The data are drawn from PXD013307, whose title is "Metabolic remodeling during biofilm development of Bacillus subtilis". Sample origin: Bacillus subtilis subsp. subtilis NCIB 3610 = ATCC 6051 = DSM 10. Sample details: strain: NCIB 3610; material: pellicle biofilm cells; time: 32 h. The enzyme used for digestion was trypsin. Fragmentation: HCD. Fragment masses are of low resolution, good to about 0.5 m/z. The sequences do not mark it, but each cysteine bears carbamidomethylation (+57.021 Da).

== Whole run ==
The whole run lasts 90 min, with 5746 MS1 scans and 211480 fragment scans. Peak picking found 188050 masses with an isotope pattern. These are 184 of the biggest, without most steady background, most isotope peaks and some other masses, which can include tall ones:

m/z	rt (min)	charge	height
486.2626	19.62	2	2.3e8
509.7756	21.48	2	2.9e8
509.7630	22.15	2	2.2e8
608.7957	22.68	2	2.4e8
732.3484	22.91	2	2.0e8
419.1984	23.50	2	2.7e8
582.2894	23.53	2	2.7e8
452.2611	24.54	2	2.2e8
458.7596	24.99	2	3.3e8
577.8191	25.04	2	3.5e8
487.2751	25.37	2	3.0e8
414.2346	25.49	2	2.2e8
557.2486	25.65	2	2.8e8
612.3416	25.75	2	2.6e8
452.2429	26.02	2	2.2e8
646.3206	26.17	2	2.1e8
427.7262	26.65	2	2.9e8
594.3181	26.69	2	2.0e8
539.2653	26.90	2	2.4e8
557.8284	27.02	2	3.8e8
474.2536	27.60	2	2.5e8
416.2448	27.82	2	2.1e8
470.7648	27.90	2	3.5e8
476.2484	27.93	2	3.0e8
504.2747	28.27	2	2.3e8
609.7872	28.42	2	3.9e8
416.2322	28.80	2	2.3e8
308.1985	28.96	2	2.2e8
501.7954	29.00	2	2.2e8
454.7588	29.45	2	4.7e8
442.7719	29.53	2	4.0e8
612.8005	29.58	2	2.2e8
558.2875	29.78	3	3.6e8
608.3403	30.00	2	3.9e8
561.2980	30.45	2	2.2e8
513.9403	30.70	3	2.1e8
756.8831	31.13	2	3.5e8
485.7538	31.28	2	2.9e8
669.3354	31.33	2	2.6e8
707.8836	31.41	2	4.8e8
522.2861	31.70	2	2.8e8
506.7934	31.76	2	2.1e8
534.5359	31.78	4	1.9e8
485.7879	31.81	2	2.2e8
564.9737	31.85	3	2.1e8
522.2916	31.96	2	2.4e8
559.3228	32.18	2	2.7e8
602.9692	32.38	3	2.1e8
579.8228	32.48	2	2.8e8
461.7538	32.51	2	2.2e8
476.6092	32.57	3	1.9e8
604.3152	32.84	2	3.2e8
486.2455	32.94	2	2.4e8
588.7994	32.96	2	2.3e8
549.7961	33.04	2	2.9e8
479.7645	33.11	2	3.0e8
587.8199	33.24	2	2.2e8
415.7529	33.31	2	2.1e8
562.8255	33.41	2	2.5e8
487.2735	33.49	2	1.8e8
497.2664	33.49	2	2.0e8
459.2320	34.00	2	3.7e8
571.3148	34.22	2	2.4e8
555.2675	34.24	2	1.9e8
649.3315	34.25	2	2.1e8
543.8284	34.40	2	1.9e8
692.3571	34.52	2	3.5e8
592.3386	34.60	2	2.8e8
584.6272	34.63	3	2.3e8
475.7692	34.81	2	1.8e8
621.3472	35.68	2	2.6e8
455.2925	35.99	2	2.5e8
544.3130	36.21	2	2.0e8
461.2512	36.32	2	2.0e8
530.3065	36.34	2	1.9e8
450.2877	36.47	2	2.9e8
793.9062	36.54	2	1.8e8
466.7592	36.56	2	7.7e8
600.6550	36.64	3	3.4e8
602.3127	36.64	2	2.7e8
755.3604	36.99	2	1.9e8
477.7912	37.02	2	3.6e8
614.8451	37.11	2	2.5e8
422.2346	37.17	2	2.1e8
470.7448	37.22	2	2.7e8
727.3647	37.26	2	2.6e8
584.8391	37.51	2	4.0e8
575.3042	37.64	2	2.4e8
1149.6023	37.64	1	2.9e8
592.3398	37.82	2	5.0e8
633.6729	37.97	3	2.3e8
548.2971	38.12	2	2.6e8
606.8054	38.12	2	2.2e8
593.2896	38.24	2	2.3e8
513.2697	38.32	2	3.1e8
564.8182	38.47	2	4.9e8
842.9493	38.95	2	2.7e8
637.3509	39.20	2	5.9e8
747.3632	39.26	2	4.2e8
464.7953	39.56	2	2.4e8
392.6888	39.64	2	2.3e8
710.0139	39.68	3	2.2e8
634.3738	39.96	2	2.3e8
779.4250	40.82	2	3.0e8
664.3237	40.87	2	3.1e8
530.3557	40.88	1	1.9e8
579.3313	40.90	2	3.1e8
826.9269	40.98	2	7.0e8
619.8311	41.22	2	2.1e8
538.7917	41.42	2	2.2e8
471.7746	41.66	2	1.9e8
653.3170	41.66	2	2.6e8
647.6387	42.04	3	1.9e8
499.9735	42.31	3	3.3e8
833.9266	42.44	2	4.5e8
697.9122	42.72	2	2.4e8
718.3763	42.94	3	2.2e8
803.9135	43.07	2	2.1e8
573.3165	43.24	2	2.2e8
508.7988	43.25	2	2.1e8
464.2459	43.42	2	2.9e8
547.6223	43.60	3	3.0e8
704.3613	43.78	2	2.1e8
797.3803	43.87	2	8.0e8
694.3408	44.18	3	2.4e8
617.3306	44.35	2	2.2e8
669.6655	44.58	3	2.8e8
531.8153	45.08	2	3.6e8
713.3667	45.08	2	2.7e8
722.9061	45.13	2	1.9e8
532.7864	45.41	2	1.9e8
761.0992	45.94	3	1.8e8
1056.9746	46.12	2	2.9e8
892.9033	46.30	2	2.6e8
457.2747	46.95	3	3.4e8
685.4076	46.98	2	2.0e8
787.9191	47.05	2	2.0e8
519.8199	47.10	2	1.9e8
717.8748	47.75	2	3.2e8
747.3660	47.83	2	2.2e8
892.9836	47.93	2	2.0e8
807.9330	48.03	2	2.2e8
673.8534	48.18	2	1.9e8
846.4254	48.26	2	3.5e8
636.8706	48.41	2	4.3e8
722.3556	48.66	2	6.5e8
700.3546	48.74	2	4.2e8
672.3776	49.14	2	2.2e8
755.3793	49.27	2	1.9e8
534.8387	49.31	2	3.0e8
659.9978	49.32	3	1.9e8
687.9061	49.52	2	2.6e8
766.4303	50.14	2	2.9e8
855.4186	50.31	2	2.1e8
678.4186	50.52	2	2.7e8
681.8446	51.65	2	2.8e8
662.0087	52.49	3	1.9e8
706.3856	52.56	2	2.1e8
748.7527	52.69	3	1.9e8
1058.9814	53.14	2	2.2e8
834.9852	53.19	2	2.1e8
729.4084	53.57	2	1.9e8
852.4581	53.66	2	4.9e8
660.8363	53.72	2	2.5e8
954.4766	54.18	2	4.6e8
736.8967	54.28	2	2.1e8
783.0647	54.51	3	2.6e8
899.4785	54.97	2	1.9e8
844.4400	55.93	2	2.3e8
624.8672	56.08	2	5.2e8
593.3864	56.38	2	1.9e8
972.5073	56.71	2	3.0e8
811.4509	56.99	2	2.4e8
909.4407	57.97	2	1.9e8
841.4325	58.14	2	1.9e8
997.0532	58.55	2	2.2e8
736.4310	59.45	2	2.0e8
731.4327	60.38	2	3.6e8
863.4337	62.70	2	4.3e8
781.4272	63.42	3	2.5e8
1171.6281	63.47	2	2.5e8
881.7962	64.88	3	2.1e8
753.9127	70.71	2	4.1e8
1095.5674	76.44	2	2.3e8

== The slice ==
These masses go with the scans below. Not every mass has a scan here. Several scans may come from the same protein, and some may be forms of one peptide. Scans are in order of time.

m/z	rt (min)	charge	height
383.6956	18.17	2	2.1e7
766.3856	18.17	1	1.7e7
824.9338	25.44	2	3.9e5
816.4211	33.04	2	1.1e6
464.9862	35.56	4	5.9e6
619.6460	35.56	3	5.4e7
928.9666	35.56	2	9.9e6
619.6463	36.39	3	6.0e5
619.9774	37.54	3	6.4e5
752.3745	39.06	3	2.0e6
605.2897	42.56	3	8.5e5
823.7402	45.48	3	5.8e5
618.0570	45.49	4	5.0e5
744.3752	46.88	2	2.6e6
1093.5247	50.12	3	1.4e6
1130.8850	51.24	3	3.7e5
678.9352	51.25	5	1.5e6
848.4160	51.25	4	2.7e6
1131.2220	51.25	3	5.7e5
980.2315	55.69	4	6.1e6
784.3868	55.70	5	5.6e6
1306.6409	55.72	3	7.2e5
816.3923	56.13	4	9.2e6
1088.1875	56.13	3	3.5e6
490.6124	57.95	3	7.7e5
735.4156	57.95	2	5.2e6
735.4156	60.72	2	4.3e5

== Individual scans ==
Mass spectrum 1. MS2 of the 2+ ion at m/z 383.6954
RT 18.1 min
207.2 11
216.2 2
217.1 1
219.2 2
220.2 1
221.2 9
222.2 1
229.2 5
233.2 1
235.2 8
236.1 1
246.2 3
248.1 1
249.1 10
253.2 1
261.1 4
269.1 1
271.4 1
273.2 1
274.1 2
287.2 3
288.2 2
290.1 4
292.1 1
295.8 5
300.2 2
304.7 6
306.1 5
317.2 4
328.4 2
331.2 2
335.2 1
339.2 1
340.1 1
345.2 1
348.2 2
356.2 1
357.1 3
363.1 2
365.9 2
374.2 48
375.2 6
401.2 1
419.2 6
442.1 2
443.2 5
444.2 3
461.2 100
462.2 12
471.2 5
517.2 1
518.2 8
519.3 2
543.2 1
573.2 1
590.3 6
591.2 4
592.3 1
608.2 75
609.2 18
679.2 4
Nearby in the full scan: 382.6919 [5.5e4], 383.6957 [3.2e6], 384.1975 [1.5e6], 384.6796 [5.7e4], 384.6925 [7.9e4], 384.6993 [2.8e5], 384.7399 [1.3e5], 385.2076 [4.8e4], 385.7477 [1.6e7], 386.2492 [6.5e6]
Ions assigned: [(246.2, "y2 +AR"), (317.2, "y3 +A"), (374.2, "y4 +G"), (461.2, "y5 +S"), (608.2, "y6 +F"), (679.2, "y7 +A"), (306.1, "b3 +SAF"), (229.2, "y2-NH3"), (300.2, "y3-NH3"), (357.1, "y4-NH3"), (443.2, "y5-H2O"), (590.3, "y6-H2O"), (462.2, "y5 iso1"), (609.2, "y6 iso1")]
Proposed peptides:
1) SAFSGAAR - 99%

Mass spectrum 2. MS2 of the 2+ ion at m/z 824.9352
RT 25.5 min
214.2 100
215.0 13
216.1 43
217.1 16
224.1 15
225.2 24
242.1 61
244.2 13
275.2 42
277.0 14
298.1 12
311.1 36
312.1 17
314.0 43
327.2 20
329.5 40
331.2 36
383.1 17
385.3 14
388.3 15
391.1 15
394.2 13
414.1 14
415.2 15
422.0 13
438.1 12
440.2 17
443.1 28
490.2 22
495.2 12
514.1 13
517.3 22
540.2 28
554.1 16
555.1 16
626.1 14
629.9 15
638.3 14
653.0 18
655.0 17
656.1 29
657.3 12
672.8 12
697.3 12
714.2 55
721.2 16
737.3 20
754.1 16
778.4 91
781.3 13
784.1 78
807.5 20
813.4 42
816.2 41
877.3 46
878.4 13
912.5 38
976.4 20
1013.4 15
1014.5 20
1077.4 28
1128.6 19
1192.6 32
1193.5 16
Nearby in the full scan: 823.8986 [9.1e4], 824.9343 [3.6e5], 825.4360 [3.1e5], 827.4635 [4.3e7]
Ions assigned: [(275.2, "y2 +KK"), (388.3, "y3 +I"), (517.3, "y4 +E"), (721.2, "y6 +GM(ox)"), (778.4, "y7 +G"), (877.3, "y8 +V"), (976.4, "y9 +V"), (1077.4, "y10 +T"), (1192.6, "y11 +D"), (242.1, "b2 +QL"), (224.1, "b2-H2O"), (225.2, "b2-NH3"), (311.1, "b3-H2O"), (440.2, "b4-NH3"), (555.1, "b5-NH3"), (214.2, "a2"), (816.2, "precursor-H2O(2+)"), (878.4, "y8 iso1"), (1193.5, "y11 iso1")]
Proposed peptides:
1) QLSQDTVVGGM(ox)EIKK - 99%

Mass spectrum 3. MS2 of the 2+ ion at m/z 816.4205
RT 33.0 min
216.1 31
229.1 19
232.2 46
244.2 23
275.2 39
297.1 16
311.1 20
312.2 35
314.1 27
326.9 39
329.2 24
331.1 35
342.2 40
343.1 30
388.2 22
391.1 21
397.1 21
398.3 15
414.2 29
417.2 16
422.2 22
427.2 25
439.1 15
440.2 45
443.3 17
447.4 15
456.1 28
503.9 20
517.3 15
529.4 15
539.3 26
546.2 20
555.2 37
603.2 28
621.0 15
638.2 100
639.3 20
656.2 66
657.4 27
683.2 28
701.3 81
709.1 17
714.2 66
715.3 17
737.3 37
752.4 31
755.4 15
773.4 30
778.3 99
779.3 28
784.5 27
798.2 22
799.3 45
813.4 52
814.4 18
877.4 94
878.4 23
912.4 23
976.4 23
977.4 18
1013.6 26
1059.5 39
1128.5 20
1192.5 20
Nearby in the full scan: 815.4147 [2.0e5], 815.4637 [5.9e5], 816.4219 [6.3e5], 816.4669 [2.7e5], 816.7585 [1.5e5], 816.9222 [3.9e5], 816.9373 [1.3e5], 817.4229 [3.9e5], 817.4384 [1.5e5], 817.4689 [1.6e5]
Compared with scan 2, this peptide measures about 17.03 Da lighter. The peaks in common include that scan's y2, y3, y4, y7, y8, y9 and y11.
Ions assigned: [(275.2, "y2 +KK"), (388.2, "y3 +I"), (517.3, "y4 +E"), (778.3, "y7 +GGM(ox)"), (877.4, "y8 +V"), (439.1, "y8(2+)"), (976.4, "y9 +V"), (539.3, "y10(2+) +T"), (1192.5, "y11 +D"), (312.2, "b3 +(pyro)-QLS"), (440.2, "b4 +Q"), (555.2, "b5 +D"), (656.2, "b6 +T"), (755.4, "b7 +V"), (422.2, "b4-H2O"), (638.2, "b6-H2O"), (737.3, "b7-H2O"), (639.3, "b6-H2O iso1"), (779.3, "y7 iso1"), (878.4, "y8 iso1"), (977.4, "y9 iso1")]
Proposed peptides:
1) (pyro)-QLSQDTVVGGM(ox)EIKK - 99%

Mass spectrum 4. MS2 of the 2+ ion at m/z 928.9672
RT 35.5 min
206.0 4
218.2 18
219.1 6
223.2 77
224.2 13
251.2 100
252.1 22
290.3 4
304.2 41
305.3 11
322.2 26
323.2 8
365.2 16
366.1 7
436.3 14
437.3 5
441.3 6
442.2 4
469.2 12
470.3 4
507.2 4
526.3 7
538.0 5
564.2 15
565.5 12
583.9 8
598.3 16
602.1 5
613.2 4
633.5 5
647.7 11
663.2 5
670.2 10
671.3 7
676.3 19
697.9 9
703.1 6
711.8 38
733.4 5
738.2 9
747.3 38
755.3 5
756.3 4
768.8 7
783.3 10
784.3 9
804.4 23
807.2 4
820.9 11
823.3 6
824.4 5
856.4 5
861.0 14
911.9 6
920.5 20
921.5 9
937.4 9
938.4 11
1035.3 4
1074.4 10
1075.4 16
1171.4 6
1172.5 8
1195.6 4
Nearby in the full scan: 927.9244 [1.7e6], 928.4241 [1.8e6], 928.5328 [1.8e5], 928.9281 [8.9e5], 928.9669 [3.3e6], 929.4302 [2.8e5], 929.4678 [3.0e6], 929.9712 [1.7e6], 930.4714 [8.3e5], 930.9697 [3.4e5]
Ions assigned: [(218.2, "y2 +AK"), (365.2, "y3 +F"), (436.3, "y4 +A"), (507.2, "y5 +A"), (564.2, "y6 +G"), (823.3, "y8 +CV"), (937.4, "y9 +N"), (251.2, "b2 +HL"), (322.2, "b3 +A"), (469.2, "b4 +F"), (526.3, "b5 +G"), (613.2, "b6 +S"), (670.2, "b7 +G"), (783.3, "b8 +I"), (711.8, "b14(2+)"), (747.3, "b15(2+) +A"), (304.2, "b3-H2O"), (223.2, "a2"), (441.3, "a4"), (437.3, "y4 iso1"), (470.3, "b4 iso1")]
Proposed peptides:
1) HLAFGSGIHNCVGAAFAK - 99%

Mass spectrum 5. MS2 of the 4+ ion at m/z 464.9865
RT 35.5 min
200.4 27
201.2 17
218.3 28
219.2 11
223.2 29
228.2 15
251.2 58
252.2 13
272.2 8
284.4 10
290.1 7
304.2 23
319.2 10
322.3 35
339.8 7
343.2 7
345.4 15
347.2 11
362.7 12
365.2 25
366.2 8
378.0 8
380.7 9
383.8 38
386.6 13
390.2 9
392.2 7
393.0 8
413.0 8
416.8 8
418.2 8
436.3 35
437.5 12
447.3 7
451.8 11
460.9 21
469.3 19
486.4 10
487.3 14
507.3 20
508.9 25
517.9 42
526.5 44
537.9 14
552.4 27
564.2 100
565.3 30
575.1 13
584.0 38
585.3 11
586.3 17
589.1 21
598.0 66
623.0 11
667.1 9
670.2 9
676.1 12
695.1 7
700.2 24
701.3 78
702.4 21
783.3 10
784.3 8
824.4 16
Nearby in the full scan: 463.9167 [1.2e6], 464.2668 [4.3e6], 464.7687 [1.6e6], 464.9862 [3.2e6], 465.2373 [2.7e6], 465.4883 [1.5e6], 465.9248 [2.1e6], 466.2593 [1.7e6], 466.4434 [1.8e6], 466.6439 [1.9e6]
The same neutral mass as scan 4, in a different charge state and at about the same time. The peaks in common include that scan's b2, b3, b5, y2, y3, y4, y5 and y6.
Ions assigned: [(218.3, "y2 +AK"), (365.2, "y3 +F"), (436.3, "y4 +A"), (507.3, "y5 +A"), (564.2, "y6 +G"), (537.9, "y10(2+)"), (623.0, "y12(2+) +GI"), (695.1, "y14(2+) +GS"), (251.2, "b2 +HL"), (322.3, "b3 +A"), (526.5, "b5 +FG"), (392.2, "b8(2+) +SGI"), (517.9, "b10(2+) +HN"), (598.0, "b11(2+) +C"), (676.1, "b13(2+) +VG"), (347.2, "y3-H2O"), (418.2, "y4-H2O"), (304.2, "b3-H2O"), (223.2, "a2"), (469.3, "b4 or y9(2+)"), (366.2, "y3 iso1"), (565.3, "y6 iso1")]
Proposed peptides:
1) HLAFGSGIHNCVGAAFAK - 99%

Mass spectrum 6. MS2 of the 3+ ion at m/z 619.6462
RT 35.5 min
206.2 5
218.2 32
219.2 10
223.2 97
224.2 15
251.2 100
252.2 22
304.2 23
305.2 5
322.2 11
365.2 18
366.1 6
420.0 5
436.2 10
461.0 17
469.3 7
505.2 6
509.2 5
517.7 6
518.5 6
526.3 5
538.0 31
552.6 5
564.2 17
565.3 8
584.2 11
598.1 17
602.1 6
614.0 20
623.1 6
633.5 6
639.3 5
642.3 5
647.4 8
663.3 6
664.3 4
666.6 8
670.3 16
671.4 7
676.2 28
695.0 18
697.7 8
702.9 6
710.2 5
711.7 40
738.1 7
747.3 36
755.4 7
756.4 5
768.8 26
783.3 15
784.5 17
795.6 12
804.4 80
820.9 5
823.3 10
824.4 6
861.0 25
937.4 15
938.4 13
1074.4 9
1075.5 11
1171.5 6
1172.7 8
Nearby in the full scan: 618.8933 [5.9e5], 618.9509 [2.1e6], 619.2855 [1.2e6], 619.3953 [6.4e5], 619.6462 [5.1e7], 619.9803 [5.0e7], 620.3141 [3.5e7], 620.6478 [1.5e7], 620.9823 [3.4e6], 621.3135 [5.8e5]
The same neutral mass as scan 5, at another charge and at about the same time. The peaks in common include that scan's b13(2+), y2, y3, y4, y6, y10(2+), y12(2+) and y14(2+).
Ions assigned: [(218.2, "y2 +AK"), (365.2, "y3 +F"), (436.2, "y4 +A"), (564.2, "y6 +GA"), (663.3, "y7 +V"), (823.3, "y8 +C"), (937.4, "y9 +N"), (1074.4, "y10 +H"), (538.0, "y10(2+)"), (623.1, "y12(2+) +GI"), (666.6, "y13(2+) +S"), (695.0, "y14(2+) +G"), (768.8, "y15(2+) +F"), (804.4, "y16(2+) +A"), (251.2, "b2 +HL"), (322.2, "b3 +A"), (526.3, "b5 +FG"), (670.3, "b7 +SG"), (783.3, "b8 +I"), (461.0, "b9(2+) +H"), (517.7, "b10(2+) +N"), (598.1, "b11(2+) +C"), (647.4, "b12(2+) +V"), (676.2, "b13(2+) +G"), (711.7, "b14(2+) +A"), (747.3, "b15(2+) +A"), (304.2, "b3-H2O"), (223.2, "a2"), (642.3, "a7"), (755.4, "a8"), (366.1, "y3 iso1"), (565.3, "y6 iso1"), (671.4, "b7 iso1"), (824.4, "y8 iso1")]
Proposed peptides:
1) HLAFGSGIHNCVGAAFAK - 99%

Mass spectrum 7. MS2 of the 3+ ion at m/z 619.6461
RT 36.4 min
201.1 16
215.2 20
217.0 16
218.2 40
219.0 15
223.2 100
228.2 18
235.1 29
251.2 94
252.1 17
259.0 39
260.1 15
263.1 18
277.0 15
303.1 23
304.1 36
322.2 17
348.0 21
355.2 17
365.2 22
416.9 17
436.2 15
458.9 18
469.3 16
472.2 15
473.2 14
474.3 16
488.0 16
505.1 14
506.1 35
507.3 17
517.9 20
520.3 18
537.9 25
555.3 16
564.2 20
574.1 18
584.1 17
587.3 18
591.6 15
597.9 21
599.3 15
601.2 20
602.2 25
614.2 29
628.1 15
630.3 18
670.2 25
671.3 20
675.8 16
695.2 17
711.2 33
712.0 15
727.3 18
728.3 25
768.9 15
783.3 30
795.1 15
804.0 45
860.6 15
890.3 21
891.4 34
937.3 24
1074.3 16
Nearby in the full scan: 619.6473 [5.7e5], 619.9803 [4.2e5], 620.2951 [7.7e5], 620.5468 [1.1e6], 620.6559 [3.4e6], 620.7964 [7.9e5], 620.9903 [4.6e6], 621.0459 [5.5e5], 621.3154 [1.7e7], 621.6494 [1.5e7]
The same precursor as scan 6. Recurring here: that scan's y2, y3, y4, y6, y9, y10, y10(2+) and y16(2+).
Ions assigned: [(218.2, "y2 +AK"), (365.2, "y3 +F"), (436.2, "y4 +A"), (564.2, "y6 +GA"), (937.3, "y9 +NCV"), (1074.3, "y10 +H"), (537.9, "y10(2+)"), (804.0, "y16(2+)"), (860.6, "y17(2+) +L"), (251.2, "b2 +HL"), (322.2, "b3 +A"), (235.1, "b4(2+) +F"), (670.2, "b7 +GSG"), (783.3, "b8 +I"), (517.9, "b10(2+) +HN"), (597.9, "b11(2+) +C"), (675.8, "b13(2+) +VG"), (711.2, "b14(2+) +A"), (201.1, "y2-NH3"), (304.1, "b3-H2O"), (223.2, "a2"), (469.3, "b4 or y9(2+)")]
Proposed peptides:
1) HLAFGSGIHNCVGAAFAK - 99%

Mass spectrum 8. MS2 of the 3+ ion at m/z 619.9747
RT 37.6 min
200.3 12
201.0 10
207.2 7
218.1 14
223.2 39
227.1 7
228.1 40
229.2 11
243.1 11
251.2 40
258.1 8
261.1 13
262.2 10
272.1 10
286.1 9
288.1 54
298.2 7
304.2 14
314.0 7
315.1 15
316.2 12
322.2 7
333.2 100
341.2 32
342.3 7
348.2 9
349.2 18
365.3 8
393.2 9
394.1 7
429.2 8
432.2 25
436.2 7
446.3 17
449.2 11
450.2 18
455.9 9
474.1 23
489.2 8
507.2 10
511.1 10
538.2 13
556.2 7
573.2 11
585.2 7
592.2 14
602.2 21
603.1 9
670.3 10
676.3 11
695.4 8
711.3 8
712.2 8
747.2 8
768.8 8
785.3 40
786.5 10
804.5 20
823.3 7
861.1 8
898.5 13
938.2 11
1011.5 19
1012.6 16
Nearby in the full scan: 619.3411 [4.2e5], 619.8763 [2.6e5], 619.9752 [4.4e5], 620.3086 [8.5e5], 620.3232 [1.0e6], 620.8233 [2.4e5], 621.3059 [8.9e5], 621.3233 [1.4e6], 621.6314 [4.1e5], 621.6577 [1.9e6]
Compared with scan 4, the neutral mass is about 0.98 Da heavier. Recurring here: that scan's b3, b7, b15(2+), y2, y3, y4, y5 and y8.
Ions assigned: [(218.1, "y2 +AK"), (365.3, "y3 +F"), (436.2, "y4 +A"), (507.2, "y5 +A"), (823.3, "y8 +CVG"), (538.2, "y10(2+) +HN(deam)"), (695.4, "y14(2+)"), (768.8, "y15(2+) +F"), (804.5, "y16(2+) +A"), (861.1, "y17(2+) +L"), (251.2, "b2 +HL"), (322.2, "b3 +A"), (670.3, "b7"), (676.3, "b13(2+)"), (747.2, "b15(2+) +AA"), (201.0, "y2-NH3"), (348.2, "y3-NH3"), (304.2, "b3-H2O"), (223.2, "a2")]
Proposed peptides:
1) HLAFGSGIHN(deam)CVGAAFAK - 98%

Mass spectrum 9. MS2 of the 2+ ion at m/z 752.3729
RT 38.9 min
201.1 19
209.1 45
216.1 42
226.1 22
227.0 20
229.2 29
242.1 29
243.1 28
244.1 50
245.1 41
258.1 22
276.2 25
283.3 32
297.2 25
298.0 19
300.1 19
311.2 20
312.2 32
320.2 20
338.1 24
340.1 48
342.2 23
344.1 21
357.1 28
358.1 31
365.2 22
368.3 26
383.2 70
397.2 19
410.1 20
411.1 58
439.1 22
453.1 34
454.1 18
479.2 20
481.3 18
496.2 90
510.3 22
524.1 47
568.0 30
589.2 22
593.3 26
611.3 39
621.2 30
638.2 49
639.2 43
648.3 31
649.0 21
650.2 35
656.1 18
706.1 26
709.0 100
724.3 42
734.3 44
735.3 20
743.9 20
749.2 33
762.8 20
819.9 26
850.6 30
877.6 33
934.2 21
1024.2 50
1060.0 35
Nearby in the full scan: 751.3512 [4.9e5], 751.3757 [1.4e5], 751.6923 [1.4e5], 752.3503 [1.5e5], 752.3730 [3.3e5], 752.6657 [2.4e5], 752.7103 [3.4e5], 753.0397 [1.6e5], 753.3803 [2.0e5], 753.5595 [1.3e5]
Against scan 3, the neutral mass is about 128.10 Da lighter. The peaks in common include that scan's b3 and b6. Moved by the same mass: scan 3's y7 to 650.2 (y6 here), y8 to 749.2 (y7 here).
Ions assigned: [(593.3, "y5"), (650.2, "y6 +G"), (749.2, "y7 +V"), (312.2, "b3 +(pyro)-QLS"), (656.1, "b6 +QDT"), (242.1, "y2-H2O"), (638.2, "b6-H2O")]
Proposed peptides:
1) (pyro)-QLSQDTVVGGM(ox)EIK - 90%

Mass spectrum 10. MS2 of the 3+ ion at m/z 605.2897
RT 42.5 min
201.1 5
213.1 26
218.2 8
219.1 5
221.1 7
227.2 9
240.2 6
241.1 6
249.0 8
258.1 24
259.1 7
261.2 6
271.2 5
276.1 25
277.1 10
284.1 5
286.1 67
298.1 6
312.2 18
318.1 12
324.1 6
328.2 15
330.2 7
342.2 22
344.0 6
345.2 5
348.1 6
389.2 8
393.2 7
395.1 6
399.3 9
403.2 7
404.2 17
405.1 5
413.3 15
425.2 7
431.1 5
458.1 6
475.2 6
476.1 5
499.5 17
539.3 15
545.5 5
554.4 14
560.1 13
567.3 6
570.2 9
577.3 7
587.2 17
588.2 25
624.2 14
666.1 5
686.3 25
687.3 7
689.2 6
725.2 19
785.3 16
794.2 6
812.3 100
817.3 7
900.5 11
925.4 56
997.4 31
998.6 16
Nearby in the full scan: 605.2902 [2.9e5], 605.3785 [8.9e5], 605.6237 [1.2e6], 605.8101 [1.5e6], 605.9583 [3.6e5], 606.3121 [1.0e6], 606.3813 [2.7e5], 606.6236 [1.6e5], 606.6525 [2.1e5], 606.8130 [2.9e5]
Ions assigned: [(312.2, "y2 +HR"), (425.2, "y3 +I"), (539.3, "y4 +N"), (686.3, "y5 +F"), (785.3, "y6 +V"), (393.2, "y6(2+)"), (900.5, "y7 +D"), (997.4, "y8 +P"), (499.5, "y8(2+)"), (213.1, "b2 +DP"), (342.2, "b3 +E"), (413.3, "b4 +A"), (560.1, "b5 +F"), (689.2, "b6 +E"), (817.3, "b7 +Q"), (554.4, "y9-H2O(2+)"), (324.1, "b3-H2O"), (395.1, "b4-H2O"), (687.3, "y5 iso1"), (998.6, "y8 iso1")]
Proposed peptides:
1) DPEAFEQPDVFNIHR - 99%

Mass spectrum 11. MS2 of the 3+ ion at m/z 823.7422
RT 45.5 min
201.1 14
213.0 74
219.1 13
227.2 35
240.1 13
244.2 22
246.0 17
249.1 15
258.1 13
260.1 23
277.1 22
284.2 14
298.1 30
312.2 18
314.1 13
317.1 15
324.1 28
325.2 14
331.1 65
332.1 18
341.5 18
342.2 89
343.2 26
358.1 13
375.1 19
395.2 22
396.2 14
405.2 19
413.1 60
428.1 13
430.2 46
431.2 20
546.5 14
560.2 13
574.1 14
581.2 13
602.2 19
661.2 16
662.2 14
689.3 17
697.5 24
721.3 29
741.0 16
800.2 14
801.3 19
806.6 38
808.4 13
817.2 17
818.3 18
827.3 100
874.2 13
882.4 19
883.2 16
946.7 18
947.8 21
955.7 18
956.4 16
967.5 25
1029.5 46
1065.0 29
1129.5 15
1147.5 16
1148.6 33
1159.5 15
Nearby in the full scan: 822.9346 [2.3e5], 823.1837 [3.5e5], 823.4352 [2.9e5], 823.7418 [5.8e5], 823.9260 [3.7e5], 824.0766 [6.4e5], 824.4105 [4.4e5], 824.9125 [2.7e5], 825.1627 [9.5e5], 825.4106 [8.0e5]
Compared with scan 10, this peptide measures about 655.36 Da heavier. The peaks in common include scan 10's b2, b3, b4, b5, b6 and b7. Shifted by that mass, divided by the ion's charge: scan 10's y2 to 967.5 (y8 here), y6(2+) to 721.3 (y12(2+) here), y8(2+) to 827.3 (y14(2+) here).
Ions assigned: [(260.1, "y2 +IK"), (317.1, "y3 +G"), (430.2, "y4 +L"), (967.5, "y8"), (721.3, "y12(2+)"), (827.3, "y14(2+) +PD"), (955.7, "y16(2+) +EQ"), (1065.0, "y18(2+) +AF"), (1129.5, "y19(2+) +E"), (213.0, "b2 +DP"), (342.2, "b3 +E"), (413.1, "b4 +A"), (560.2, "b5 +F"), (689.3, "b6 +E"), (817.2, "b7 +Q"), (324.1, "b3-H2O"), (395.2, "b4-H2O"), (800.2, "b7-NH3"), (314.1, "a3"), (1029.5, "b9 or y17(2+)")]
Proposed peptides:
1) DPEAFEQPDVFNIHREDLGIK - 99%

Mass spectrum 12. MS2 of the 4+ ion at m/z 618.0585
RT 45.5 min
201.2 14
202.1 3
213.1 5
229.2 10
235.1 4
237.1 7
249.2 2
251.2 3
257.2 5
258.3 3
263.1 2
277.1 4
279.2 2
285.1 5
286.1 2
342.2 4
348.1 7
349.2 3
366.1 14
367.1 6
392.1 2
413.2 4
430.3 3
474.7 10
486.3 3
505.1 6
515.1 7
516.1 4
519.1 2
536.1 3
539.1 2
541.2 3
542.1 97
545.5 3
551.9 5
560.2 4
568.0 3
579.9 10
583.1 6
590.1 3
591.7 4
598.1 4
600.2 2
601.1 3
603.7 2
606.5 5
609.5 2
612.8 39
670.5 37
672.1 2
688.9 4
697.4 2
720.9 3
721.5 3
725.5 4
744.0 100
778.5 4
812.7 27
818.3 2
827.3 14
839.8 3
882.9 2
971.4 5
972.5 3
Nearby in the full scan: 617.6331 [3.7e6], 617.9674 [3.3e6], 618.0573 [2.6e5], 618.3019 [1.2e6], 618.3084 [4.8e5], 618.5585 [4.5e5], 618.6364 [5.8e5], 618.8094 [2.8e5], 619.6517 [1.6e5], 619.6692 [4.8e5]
The same neutral mass as scan 11, at another charge and at about the same time. The peaks in common include scan 11's b2, b3, b4, b5, y4, y12(2+) and y14(2+).
Ions assigned: [(430.3, "y4"), (720.9, "y12(2+)"), (778.5, "y13(2+) +D"), (827.3, "y14(2+) +P"), (213.1, "b2 +DP"), (342.2, "b3 +E"), (413.2, "b4 +A"), (560.2, "b5 +F"), (542.1, "b5-H2O")]
Proposed peptides:
1) DPEAFEQPDVFNIHREDLGIK - 99%

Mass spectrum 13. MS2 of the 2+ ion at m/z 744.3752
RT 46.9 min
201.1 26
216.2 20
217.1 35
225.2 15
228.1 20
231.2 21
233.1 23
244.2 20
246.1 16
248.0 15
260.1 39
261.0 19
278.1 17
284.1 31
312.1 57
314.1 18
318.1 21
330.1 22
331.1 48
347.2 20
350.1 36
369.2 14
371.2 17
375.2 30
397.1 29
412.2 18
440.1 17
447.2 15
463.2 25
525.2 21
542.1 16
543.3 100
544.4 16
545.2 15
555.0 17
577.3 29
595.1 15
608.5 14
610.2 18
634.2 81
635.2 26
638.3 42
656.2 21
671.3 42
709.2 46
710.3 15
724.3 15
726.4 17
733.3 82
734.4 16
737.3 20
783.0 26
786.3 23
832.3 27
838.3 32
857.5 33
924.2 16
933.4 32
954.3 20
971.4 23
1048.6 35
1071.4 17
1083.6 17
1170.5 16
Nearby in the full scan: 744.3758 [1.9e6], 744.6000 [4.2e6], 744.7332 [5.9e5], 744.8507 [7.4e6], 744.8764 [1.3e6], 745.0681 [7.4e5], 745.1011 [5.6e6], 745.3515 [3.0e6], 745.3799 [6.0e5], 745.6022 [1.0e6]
Compared with scan 9, the neutral mass is about 16.00 Da lighter. Shared peaks include that scan's b3 and b6. Shifted by that mass: that scan's y5 to 577.3, y6 to 634.2, y7 to 733.3.
Ions assigned: [(260.1, "y2 +IK"), (577.3, "y5 +GME"), (634.2, "y6 +G"), (733.3, "y7 +V"), (832.3, "y8 +V"), (933.4, "y9 +T"), (1048.6, "y10 +D"), (225.2, "b2 +(pyro)-QL"), (312.1, "b3 +S"), (440.1, "b4 +Q"), (555.0, "b5 +D"), (656.2, "b6 +T"), (371.2, "y3-H2O"), (638.3, "b6-H2O"), (737.3, "b7-H2O"), (284.1, "a3"), (412.2, "a4"), (1071.4, "a11"), (635.2, "y6 iso1"), (734.4, "y7 iso1")]
Proposed peptides:
1) (pyro)-QLSQDTVVGGMEIK - 99%

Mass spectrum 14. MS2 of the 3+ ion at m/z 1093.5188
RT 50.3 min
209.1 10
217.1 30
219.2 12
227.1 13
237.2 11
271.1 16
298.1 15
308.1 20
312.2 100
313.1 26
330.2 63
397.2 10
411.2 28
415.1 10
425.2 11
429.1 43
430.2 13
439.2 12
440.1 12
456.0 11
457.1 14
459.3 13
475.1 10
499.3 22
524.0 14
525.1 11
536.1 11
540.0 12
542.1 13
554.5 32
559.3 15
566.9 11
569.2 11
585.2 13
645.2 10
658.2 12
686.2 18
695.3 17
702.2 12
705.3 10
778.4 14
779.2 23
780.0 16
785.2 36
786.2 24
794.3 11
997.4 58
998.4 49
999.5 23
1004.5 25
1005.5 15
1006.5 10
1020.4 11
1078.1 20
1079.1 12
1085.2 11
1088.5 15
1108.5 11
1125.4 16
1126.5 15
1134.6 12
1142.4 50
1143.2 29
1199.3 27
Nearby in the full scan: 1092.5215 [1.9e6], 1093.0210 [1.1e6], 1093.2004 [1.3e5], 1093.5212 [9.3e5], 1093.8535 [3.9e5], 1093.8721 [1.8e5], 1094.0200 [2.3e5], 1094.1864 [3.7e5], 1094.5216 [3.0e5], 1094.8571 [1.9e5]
Compared with scan 10, the neutral mass is about 1464.69 Da heavier. The peaks in common include that scan's y2, y3, y5, y6 and y8.
Ions assigned: [(312.2, "y2 +HR"), (425.2, "y3 +I"), (686.2, "y5 +FN"), (785.2, "y6 +V"), (997.4, "y8 +PD"), (1125.4, "y9 +Q"), (1078.1, "y18(2+)"), (1142.4, "y20(2+) +GA"), (217.1, "b2 +DT"), (330.2, "b3 +I"), (429.1, "b4 +V"), (1108.5, "y9-NH3"), (411.2, "b4-H2O"), (430.2, "b4 iso1")]
Proposed peptides:
1) DTIVFCM(ox)IGAANRDPEAFEQPDVFNIHR - 90%

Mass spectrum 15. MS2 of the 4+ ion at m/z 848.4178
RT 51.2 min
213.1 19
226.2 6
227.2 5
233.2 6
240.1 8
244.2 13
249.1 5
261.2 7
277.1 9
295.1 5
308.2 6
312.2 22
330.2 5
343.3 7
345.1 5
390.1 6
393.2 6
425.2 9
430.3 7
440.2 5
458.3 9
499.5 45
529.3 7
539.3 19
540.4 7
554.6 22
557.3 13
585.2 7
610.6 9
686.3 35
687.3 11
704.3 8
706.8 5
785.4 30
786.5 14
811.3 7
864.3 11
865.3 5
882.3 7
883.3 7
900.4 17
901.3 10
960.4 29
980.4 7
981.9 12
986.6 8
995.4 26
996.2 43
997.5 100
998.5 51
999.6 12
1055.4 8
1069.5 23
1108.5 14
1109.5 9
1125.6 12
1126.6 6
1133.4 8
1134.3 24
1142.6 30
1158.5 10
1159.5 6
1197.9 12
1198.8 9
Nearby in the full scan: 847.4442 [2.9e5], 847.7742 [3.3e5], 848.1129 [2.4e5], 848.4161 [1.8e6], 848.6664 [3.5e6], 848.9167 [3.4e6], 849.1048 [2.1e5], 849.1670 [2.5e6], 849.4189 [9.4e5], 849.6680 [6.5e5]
Compared with scan 10, this peptide measures about 1576.79 Da heavier. Shared peaks include scan 10's y3, y4, y5, y6, y6(2+), y7, y8 and y8(2+).
Ions assigned: [(312.2, "y2 +HR"), (425.2, "y3 +I"), (213.1, "y3(2+)"), (539.3, "y4 +N"), (686.3, "y5 +F"), (785.4, "y6 +V"), (393.2, "y6(2+)"), (900.4, "y7 +D"), (997.5, "y8 +P"), (499.5, "y8(2+)"), (1125.6, "y9 +Q"), (244.2, "b2 +KD"), (345.1, "b3 +T"), (458.3, "b4 +I"), (557.3, "b5 +V"), (704.3, "b6 +F"), (864.3, "b7 +C"), (995.4, "b8 +M"), (1108.5, "b9 +I"), (960.4, "b17(2+)"), (295.1, "y2-NH3"), (980.4, "y8-NH3"), (440.2, "b4-H2O"), (986.6, "b18-H2O(2+)"), (529.3, "a5"), (540.4, "y4 iso1"), (786.5, "y6 iso1"), (865.3, "b7 iso1"), (901.3, "y7 iso1"), (998.5, "y8 iso1"), (1109.5, "b9 iso1"), (1126.6, "y9 iso1")]
Proposed peptides:
1) KDTIVFCMIGAANRDPEAFEQPDVFNIHR - 99%

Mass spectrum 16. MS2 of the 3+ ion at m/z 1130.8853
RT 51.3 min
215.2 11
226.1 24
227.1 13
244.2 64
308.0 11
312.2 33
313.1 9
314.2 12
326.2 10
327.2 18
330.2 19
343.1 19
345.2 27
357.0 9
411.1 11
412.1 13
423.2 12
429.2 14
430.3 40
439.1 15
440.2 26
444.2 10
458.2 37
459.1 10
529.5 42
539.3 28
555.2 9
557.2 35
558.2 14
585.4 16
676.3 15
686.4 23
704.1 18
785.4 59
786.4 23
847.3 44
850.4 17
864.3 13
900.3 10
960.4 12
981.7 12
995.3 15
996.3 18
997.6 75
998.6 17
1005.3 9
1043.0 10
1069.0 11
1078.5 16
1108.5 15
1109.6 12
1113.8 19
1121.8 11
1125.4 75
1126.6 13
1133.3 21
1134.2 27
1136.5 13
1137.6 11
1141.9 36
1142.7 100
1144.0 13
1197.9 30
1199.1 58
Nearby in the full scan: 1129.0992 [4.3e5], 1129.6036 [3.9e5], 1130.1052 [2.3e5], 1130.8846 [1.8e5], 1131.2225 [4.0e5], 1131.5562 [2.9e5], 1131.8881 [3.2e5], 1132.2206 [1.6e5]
Same neutral mass as scan 15, in a different charge state and at about the same time. The peaks in common include scan 15's b9, b17(2+), y2, y4, y5, y6, y7 and y8.
Ions assigned: [(312.2, "y2 +HR"), (539.3, "y4 +NI"), (686.4, "y5 +F"), (785.4, "y6 +V"), (900.3, "y7 +D"), (997.6, "y8 +P"), (1043.0, "y17(2+)"), (1078.5, "y18(2+) +A"), (1113.8, "y19(2+) +A"), (1141.9, "y20(2+) +G"), (244.2, "b2 +KD"), (345.2, "b3 +T"), (458.2, "b4 +I"), (557.2, "b5 +V"), (864.3, "b7 +FC"), (1108.5, "b9 +MI"), (847.3, "b15(2+)"), (960.4, "b17(2+) +PE"), (226.1, "b2-H2O"), (327.2, "b3-H2O"), (430.3, "a4"), (995.3, "b18(2+) or b8"), (1069.0, "b19(2+) or y18-H2O(2+)"), (459.1, "b4 iso1"), (558.2, "b5 iso1"), (786.4, "y6 iso1"), (998.6, "y8 iso1"), (1109.6, "b9 iso1")]
Proposed peptides:
1) KDTIVFCMIGAANRDPEAFEQPDVFNIHR - 98%

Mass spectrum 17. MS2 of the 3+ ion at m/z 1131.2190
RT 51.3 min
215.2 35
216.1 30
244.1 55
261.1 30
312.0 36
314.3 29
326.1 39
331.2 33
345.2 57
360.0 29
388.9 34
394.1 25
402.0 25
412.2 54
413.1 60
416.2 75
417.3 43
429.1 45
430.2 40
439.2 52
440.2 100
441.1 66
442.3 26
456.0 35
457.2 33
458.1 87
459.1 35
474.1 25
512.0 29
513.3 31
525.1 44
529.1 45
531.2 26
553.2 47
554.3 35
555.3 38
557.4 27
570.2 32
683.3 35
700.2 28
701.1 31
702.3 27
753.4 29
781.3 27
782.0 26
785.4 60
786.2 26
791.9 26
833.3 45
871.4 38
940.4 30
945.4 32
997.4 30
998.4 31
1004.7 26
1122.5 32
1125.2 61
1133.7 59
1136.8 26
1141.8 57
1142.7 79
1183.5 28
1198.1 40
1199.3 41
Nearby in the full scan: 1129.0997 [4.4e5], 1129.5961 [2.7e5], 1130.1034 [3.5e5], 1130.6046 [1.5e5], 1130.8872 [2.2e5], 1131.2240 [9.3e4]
Ions assigned: [(312.0, "y2 +HR"), (785.4, "y6"), (997.4, "y8 +PD"), (1141.8, "y20(2+)"), (244.1, "b2 +KD"), (345.2, "b3 +T"), (458.1, "b4 +I"), (557.4, "b5 +V"), (1133.7, "b20(2+)"), (459.1, "b4 iso1"), (786.2, "y6 iso1")]
Proposed peptides:
1) KDTIVFCMIGAANRDPEAFEQPDVFNIHR selected as M+1 - 75%
2) KDTIVFCMIGAAN(deam)RDPEAFEQPDVFNIHR - 10%

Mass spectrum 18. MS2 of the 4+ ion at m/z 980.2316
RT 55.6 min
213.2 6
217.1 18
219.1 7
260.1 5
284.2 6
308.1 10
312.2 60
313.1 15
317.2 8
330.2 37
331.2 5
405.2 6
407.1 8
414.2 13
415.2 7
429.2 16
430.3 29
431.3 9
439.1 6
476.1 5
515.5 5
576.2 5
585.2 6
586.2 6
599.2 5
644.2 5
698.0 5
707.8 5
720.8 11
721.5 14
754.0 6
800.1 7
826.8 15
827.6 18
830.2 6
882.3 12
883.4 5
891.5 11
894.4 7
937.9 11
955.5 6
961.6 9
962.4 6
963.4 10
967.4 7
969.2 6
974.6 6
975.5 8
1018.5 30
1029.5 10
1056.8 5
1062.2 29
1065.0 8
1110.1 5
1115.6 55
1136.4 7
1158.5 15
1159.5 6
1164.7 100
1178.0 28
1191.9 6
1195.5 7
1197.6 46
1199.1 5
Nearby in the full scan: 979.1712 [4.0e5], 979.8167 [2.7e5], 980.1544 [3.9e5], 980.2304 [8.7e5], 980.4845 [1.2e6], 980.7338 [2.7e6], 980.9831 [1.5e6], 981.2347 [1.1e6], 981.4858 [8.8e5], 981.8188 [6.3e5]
Against scan 11, this peptide measures about 1448.69 Da heavier. Shared peaks include that scan's y2, y3, y4, y8 and y18(2+).
Ions assigned: [(260.1, "y2 +IK"), (317.2, "y3 +G"), (430.3, "y4 +L"), (967.4, "y8"), (720.8, "y12(2+)"), (1029.5, "y17(2+)"), (1065.0, "y18(2+) +A"), (1178.0, "y20(2+) +PE"), (961.6, "y25(3+)"), (217.1, "b2 +DT"), (330.2, "b3 +I"), (429.2, "b4 +V"), (576.2, "b5 +F"), (312.2, "b3-H2O"), (431.3, "y4 iso1")]
Proposed peptides:
1) DTIVFCMIGAANRDPEAFEQPDVFNIHREDLGIK - 99%

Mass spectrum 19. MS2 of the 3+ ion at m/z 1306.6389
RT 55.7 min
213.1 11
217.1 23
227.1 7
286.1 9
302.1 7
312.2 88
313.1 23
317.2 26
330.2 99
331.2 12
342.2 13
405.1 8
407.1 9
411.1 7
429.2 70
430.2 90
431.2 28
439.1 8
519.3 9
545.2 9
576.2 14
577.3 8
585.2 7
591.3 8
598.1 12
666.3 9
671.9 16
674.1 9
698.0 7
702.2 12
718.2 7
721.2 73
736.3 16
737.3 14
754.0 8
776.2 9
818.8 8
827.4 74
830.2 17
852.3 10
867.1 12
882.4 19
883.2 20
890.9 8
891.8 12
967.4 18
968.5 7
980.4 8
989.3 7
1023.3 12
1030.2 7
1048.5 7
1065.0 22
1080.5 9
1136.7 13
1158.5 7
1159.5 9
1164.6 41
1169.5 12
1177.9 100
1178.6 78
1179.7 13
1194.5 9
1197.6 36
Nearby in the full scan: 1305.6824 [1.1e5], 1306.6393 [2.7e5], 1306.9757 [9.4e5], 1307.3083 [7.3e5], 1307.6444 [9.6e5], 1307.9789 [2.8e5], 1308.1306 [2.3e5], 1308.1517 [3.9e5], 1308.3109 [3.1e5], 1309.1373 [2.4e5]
Same neutral mass as scan 18, at another charge and at about the same time. The peaks in common include scan 18's b3, b4, b5, y3, y4, y8, y12(2+) and y20(2+).
Ions assigned: [(317.2, "y3 +GIK"), (430.2, "y4 +L"), (545.2, "y5 +D"), (967.4, "y8 +HRE"), (1194.5, "y10 +NI"), (721.2, "y12(2+) +VF"), (827.4, "y14(2+) +PD"), (890.9, "y15(2+) +Q"), (1177.9, "y20(2+)"), (217.1, "b2 +DT"), (330.2, "b3 +I"), (429.2, "b4 +V"), (576.2, "b5 +F"), (736.3, "b6 +C"), (980.4, "b8 +MI"), (1030.2, "b27(3+)"), (312.2, "b3-H2O"), (411.1, "b4-H2O"), (718.2, "b6-H2O"), (302.1, "a3"), (1080.5, "a10 or y9"), (431.2, "y4 iso1"), (968.5, "y8 iso1")]
Proposed peptides:
1) DTIVFCMIGAANRDPEAFEQPDVFNIHREDLGIK - 99%

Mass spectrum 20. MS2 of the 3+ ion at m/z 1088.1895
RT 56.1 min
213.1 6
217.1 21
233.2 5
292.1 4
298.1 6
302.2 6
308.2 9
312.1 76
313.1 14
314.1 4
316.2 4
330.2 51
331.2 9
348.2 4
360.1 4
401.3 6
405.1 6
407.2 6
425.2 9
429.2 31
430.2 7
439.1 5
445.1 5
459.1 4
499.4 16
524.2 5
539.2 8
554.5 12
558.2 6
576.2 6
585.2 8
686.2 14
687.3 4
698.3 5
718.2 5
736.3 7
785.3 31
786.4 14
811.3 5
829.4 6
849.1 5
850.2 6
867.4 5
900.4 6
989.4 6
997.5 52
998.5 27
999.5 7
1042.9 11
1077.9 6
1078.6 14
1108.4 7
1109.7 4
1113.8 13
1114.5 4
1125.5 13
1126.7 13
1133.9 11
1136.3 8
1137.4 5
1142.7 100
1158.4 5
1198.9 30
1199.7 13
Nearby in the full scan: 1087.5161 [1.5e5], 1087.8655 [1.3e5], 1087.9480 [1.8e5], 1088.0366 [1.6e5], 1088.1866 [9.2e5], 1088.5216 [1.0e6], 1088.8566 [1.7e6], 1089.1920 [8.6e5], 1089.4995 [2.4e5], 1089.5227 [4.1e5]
Against scan 14, the neutral mass is about 15.99 Da lighter. The peaks in common include that scan's b4, y2, y3, y5, y6, y8, y9 and y18(2+).
Ions assigned: [(312.1, "y2 +HR"), (425.2, "y3 +I"), (213.1, "y3(2+)"), (539.2, "y4 +N"), (686.2, "y5 +F"), (785.3, "y6 +V"), (900.4, "y7 +D"), (997.5, "y8 +P"), (499.4, "y8(2+)"), (1125.5, "y9 +Q"), (1042.9, "y17(2+)"), (1077.9, "y18(2+) +A"), (1113.8, "y19(2+) +A"), (1198.9, "y21(2+) +IG"), (217.1, "b2 +DT"), (330.2, "b3 +I"), (429.2, "b4 +V"), (576.2, "b5 +F"), (736.3, "b6 +C"), (867.4, "b7 +M"), (407.2, "y3-H2O"), (558.2, "b5-H2O"), (718.2, "b6-H2O"), (302.2, "a3"), (430.2, "b4 iso1"), (687.3, "y5 iso1"), (786.4, "y6 iso1"), (998.5, "y8 iso1")]
Proposed peptides:
1) DTIVFCMIGAANRDPEAFEQPDVFNIHR - 99%

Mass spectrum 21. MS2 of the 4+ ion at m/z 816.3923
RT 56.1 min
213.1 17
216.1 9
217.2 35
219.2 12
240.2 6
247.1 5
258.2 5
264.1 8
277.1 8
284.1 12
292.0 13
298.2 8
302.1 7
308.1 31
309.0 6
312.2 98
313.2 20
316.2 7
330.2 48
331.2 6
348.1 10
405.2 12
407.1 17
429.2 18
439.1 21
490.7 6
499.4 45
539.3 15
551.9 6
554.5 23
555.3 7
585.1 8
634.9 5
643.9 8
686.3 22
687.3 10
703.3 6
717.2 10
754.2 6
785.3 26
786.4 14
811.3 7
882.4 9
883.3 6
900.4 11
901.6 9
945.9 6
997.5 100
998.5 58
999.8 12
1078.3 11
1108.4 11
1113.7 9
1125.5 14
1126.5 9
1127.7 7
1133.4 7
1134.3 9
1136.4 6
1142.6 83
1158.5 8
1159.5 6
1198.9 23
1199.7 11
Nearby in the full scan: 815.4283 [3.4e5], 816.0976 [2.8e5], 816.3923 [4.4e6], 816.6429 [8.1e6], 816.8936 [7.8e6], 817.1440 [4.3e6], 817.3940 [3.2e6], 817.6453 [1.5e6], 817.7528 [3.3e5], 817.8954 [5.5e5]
Same neutral mass as scan 20, in a different charge state and at about the same time. Recurring here: that scan's y6, y7, y8, y8(2+), y9, y18(2+), y19(2+) and y21(2+).
Ions assigned: [(312.2, "y2 +HR"), (213.1, "y3(2+) +I"), (539.3, "y4 +N"), (686.3, "y5 +F"), (785.3, "y6 +V"), (900.4, "y7 +D"), (997.5, "y8 +P"), (499.4, "y8(2+)"), (1125.5, "y9 +Q"), (1078.3, "y18(2+)"), (1113.7, "y19(2+) +A"), (1198.9, "y21(2+) +IG"), (217.2, "b2 +DT"), (330.2, "b3 +I"), (429.2, "b4 +V"), (1108.4, "b10"), (407.1, "y3-H2O"), (882.4, "y7-H2O"), (302.1, "a3"), (687.3, "y5 iso1"), (786.4, "y6 iso1"), (883.3, "y7-H2O iso1"), (998.5, "y8 iso1"), (1126.5, "y9 iso1")]
Proposed peptides:
1) DTIVFCMIGAANRDPEAFEQPDVFNIHR - 99%

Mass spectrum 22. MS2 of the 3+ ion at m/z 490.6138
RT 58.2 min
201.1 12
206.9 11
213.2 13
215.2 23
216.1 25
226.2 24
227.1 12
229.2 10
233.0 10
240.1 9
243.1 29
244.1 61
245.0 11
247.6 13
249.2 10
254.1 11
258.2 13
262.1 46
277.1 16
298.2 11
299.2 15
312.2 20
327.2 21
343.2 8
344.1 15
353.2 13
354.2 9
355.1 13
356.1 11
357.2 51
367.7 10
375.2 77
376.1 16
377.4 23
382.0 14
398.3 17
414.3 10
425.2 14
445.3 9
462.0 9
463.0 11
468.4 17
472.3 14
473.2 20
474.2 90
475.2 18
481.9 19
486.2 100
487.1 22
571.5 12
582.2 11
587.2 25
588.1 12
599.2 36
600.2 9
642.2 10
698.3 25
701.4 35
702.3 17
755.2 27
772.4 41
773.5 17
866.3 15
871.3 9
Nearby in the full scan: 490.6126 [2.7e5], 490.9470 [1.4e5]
Ions assigned: [(262.1, "y2 +DK"), (375.2, "y3 +L"), (474.2, "y4 +V"), (587.2, "y5 +I"), (701.4, "y6 +N"), (772.4, "y7 +A"), (357.2, "b3 +NEI"), (486.2, "b4 +E"), (599.2, "b5 +I"), (698.3, "b6 +V"), (376.1, "y3 iso1"), (475.2, "y4 iso1"), (487.1, "b4 iso1"), (588.1, "y5 iso1"), (600.2, "b5 iso1"), (702.3, "y6 iso1"), (773.5, "y7 iso1")]
Proposed peptides:
1) NEIEIVANIVLDK - 99%

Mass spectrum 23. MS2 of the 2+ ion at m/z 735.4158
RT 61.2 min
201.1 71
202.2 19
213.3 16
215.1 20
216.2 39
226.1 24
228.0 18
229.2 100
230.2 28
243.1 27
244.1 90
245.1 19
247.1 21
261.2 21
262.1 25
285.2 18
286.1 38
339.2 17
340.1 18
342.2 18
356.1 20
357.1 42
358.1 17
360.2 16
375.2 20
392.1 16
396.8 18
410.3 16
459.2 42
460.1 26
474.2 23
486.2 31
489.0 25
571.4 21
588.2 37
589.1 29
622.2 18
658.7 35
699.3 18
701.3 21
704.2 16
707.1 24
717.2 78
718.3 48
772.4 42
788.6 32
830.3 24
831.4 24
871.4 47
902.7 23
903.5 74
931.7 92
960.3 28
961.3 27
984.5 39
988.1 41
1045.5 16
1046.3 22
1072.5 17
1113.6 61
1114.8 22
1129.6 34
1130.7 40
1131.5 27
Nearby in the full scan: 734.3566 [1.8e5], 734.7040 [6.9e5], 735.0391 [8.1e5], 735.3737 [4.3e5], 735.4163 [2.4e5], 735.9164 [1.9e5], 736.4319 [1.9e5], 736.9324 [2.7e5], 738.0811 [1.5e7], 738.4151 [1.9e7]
Same neutral mass as scan 22, at another charge, but 3 min later. The peaks in common include that scan's b3, b4, y2, y3, y4, y6 and y7.
Ions assigned: [(262.1, "y2 +DK"), (375.2, "y3 +L"), (474.2, "y4 +V"), (701.3, "y6 +NI"), (772.4, "y7 +A"), (871.4, "y8 +V"), (984.5, "y9 +I"), (1113.6, "y10 +E"), (244.1, "b2 +NE"), (357.1, "b3 +I"), (486.2, "b4 +E"), (226.1, "b2-H2O"), (339.2, "b3-H2O"), (340.1, "b3-NH3"), (216.2, "a2"), (1114.8, "y10 iso1")]
Proposed peptides:
1) NEIEIVANIVLDK - 99%

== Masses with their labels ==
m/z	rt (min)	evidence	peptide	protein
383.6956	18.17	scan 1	SAFSGAAR	cypX
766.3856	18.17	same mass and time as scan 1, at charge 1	SAFSGAAR	cypX
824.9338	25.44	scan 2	QLSQDTVVGGM(ox)EIKK	cypX
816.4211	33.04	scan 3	(pyro)-QLSQDTVVGGM(ox)EIKK	cypX
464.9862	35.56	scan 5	HLAFGSGIHNCVGAAFAK	cypX
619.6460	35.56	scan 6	HLAFGSGIHNCVGAAFAK	cypX
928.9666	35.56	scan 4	HLAFGSGIHNCVGAAFAK	cypX
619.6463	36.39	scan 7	HLAFGSGIHNCVGAAFAK	cypX
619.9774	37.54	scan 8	HLAFGSGIHN(deam)CVGAAFAK	cypX
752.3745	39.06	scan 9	(pyro)-QLSQDTVVGGM(ox)EIK	cypX
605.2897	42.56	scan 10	DPEAFEQPDVFNIHR	cypX
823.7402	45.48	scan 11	DPEAFEQPDVFNIHREDLGIK	cypX
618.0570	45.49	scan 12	DPEAFEQPDVFNIHREDLGIK	cypX
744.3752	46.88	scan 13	(pyro)-QLSQDTVVGGMEIK	cypX
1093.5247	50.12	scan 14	DTIVFCM(ox)IGAANRDPEAFEQPDVFNIHR	cypX
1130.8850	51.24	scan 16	KDTIVFCMIGAANRDPEAFEQPDVFNIHR	cypX
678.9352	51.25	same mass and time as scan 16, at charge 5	KDTIVFCMIGAANRDPEAFEQPDVFNIHR	cypX
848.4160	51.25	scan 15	KDTIVFCMIGAANRDPEAFEQPDVFNIHR	cypX
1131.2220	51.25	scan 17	KDTIVFCMIGAANRDPEAFEQPDVFNIHR selected as M+1 (uncertain)	cypX, if the peptide is right
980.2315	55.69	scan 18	DTIVFCMIGAANRDPEAFEQPDVFNIHREDLGIK	cypX
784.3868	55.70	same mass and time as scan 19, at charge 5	DTIVFCMIGAANRDPEAFEQPDVFNIHREDLGIK	cypX
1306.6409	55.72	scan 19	DTIVFCMIGAANRDPEAFEQPDVFNIHREDLGIK	cypX
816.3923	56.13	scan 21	DTIVFCMIGAANRDPEAFEQPDVFNIHR	cypX
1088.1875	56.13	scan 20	DTIVFCMIGAANRDPEAFEQPDVFNIHR	cypX
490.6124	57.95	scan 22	NEIEIVANIVLDK	cypX
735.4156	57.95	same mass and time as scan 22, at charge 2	NEIEIVANIVLDK	cypX
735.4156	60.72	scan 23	NEIEIVANIVLDK	cypX

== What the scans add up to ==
- Scans 1, 2, 3, 4, 5, 6, 7, 8, 9, 10, 11, 12, 13, 14, 15, 16, 18, 19, 20, 21, 22 and 23: 10 peptides of Pulcherriminic acid synthase (cypX, O34926). These scans cover residues 286-373 of its 405 residues. Scan 17 may belong here too.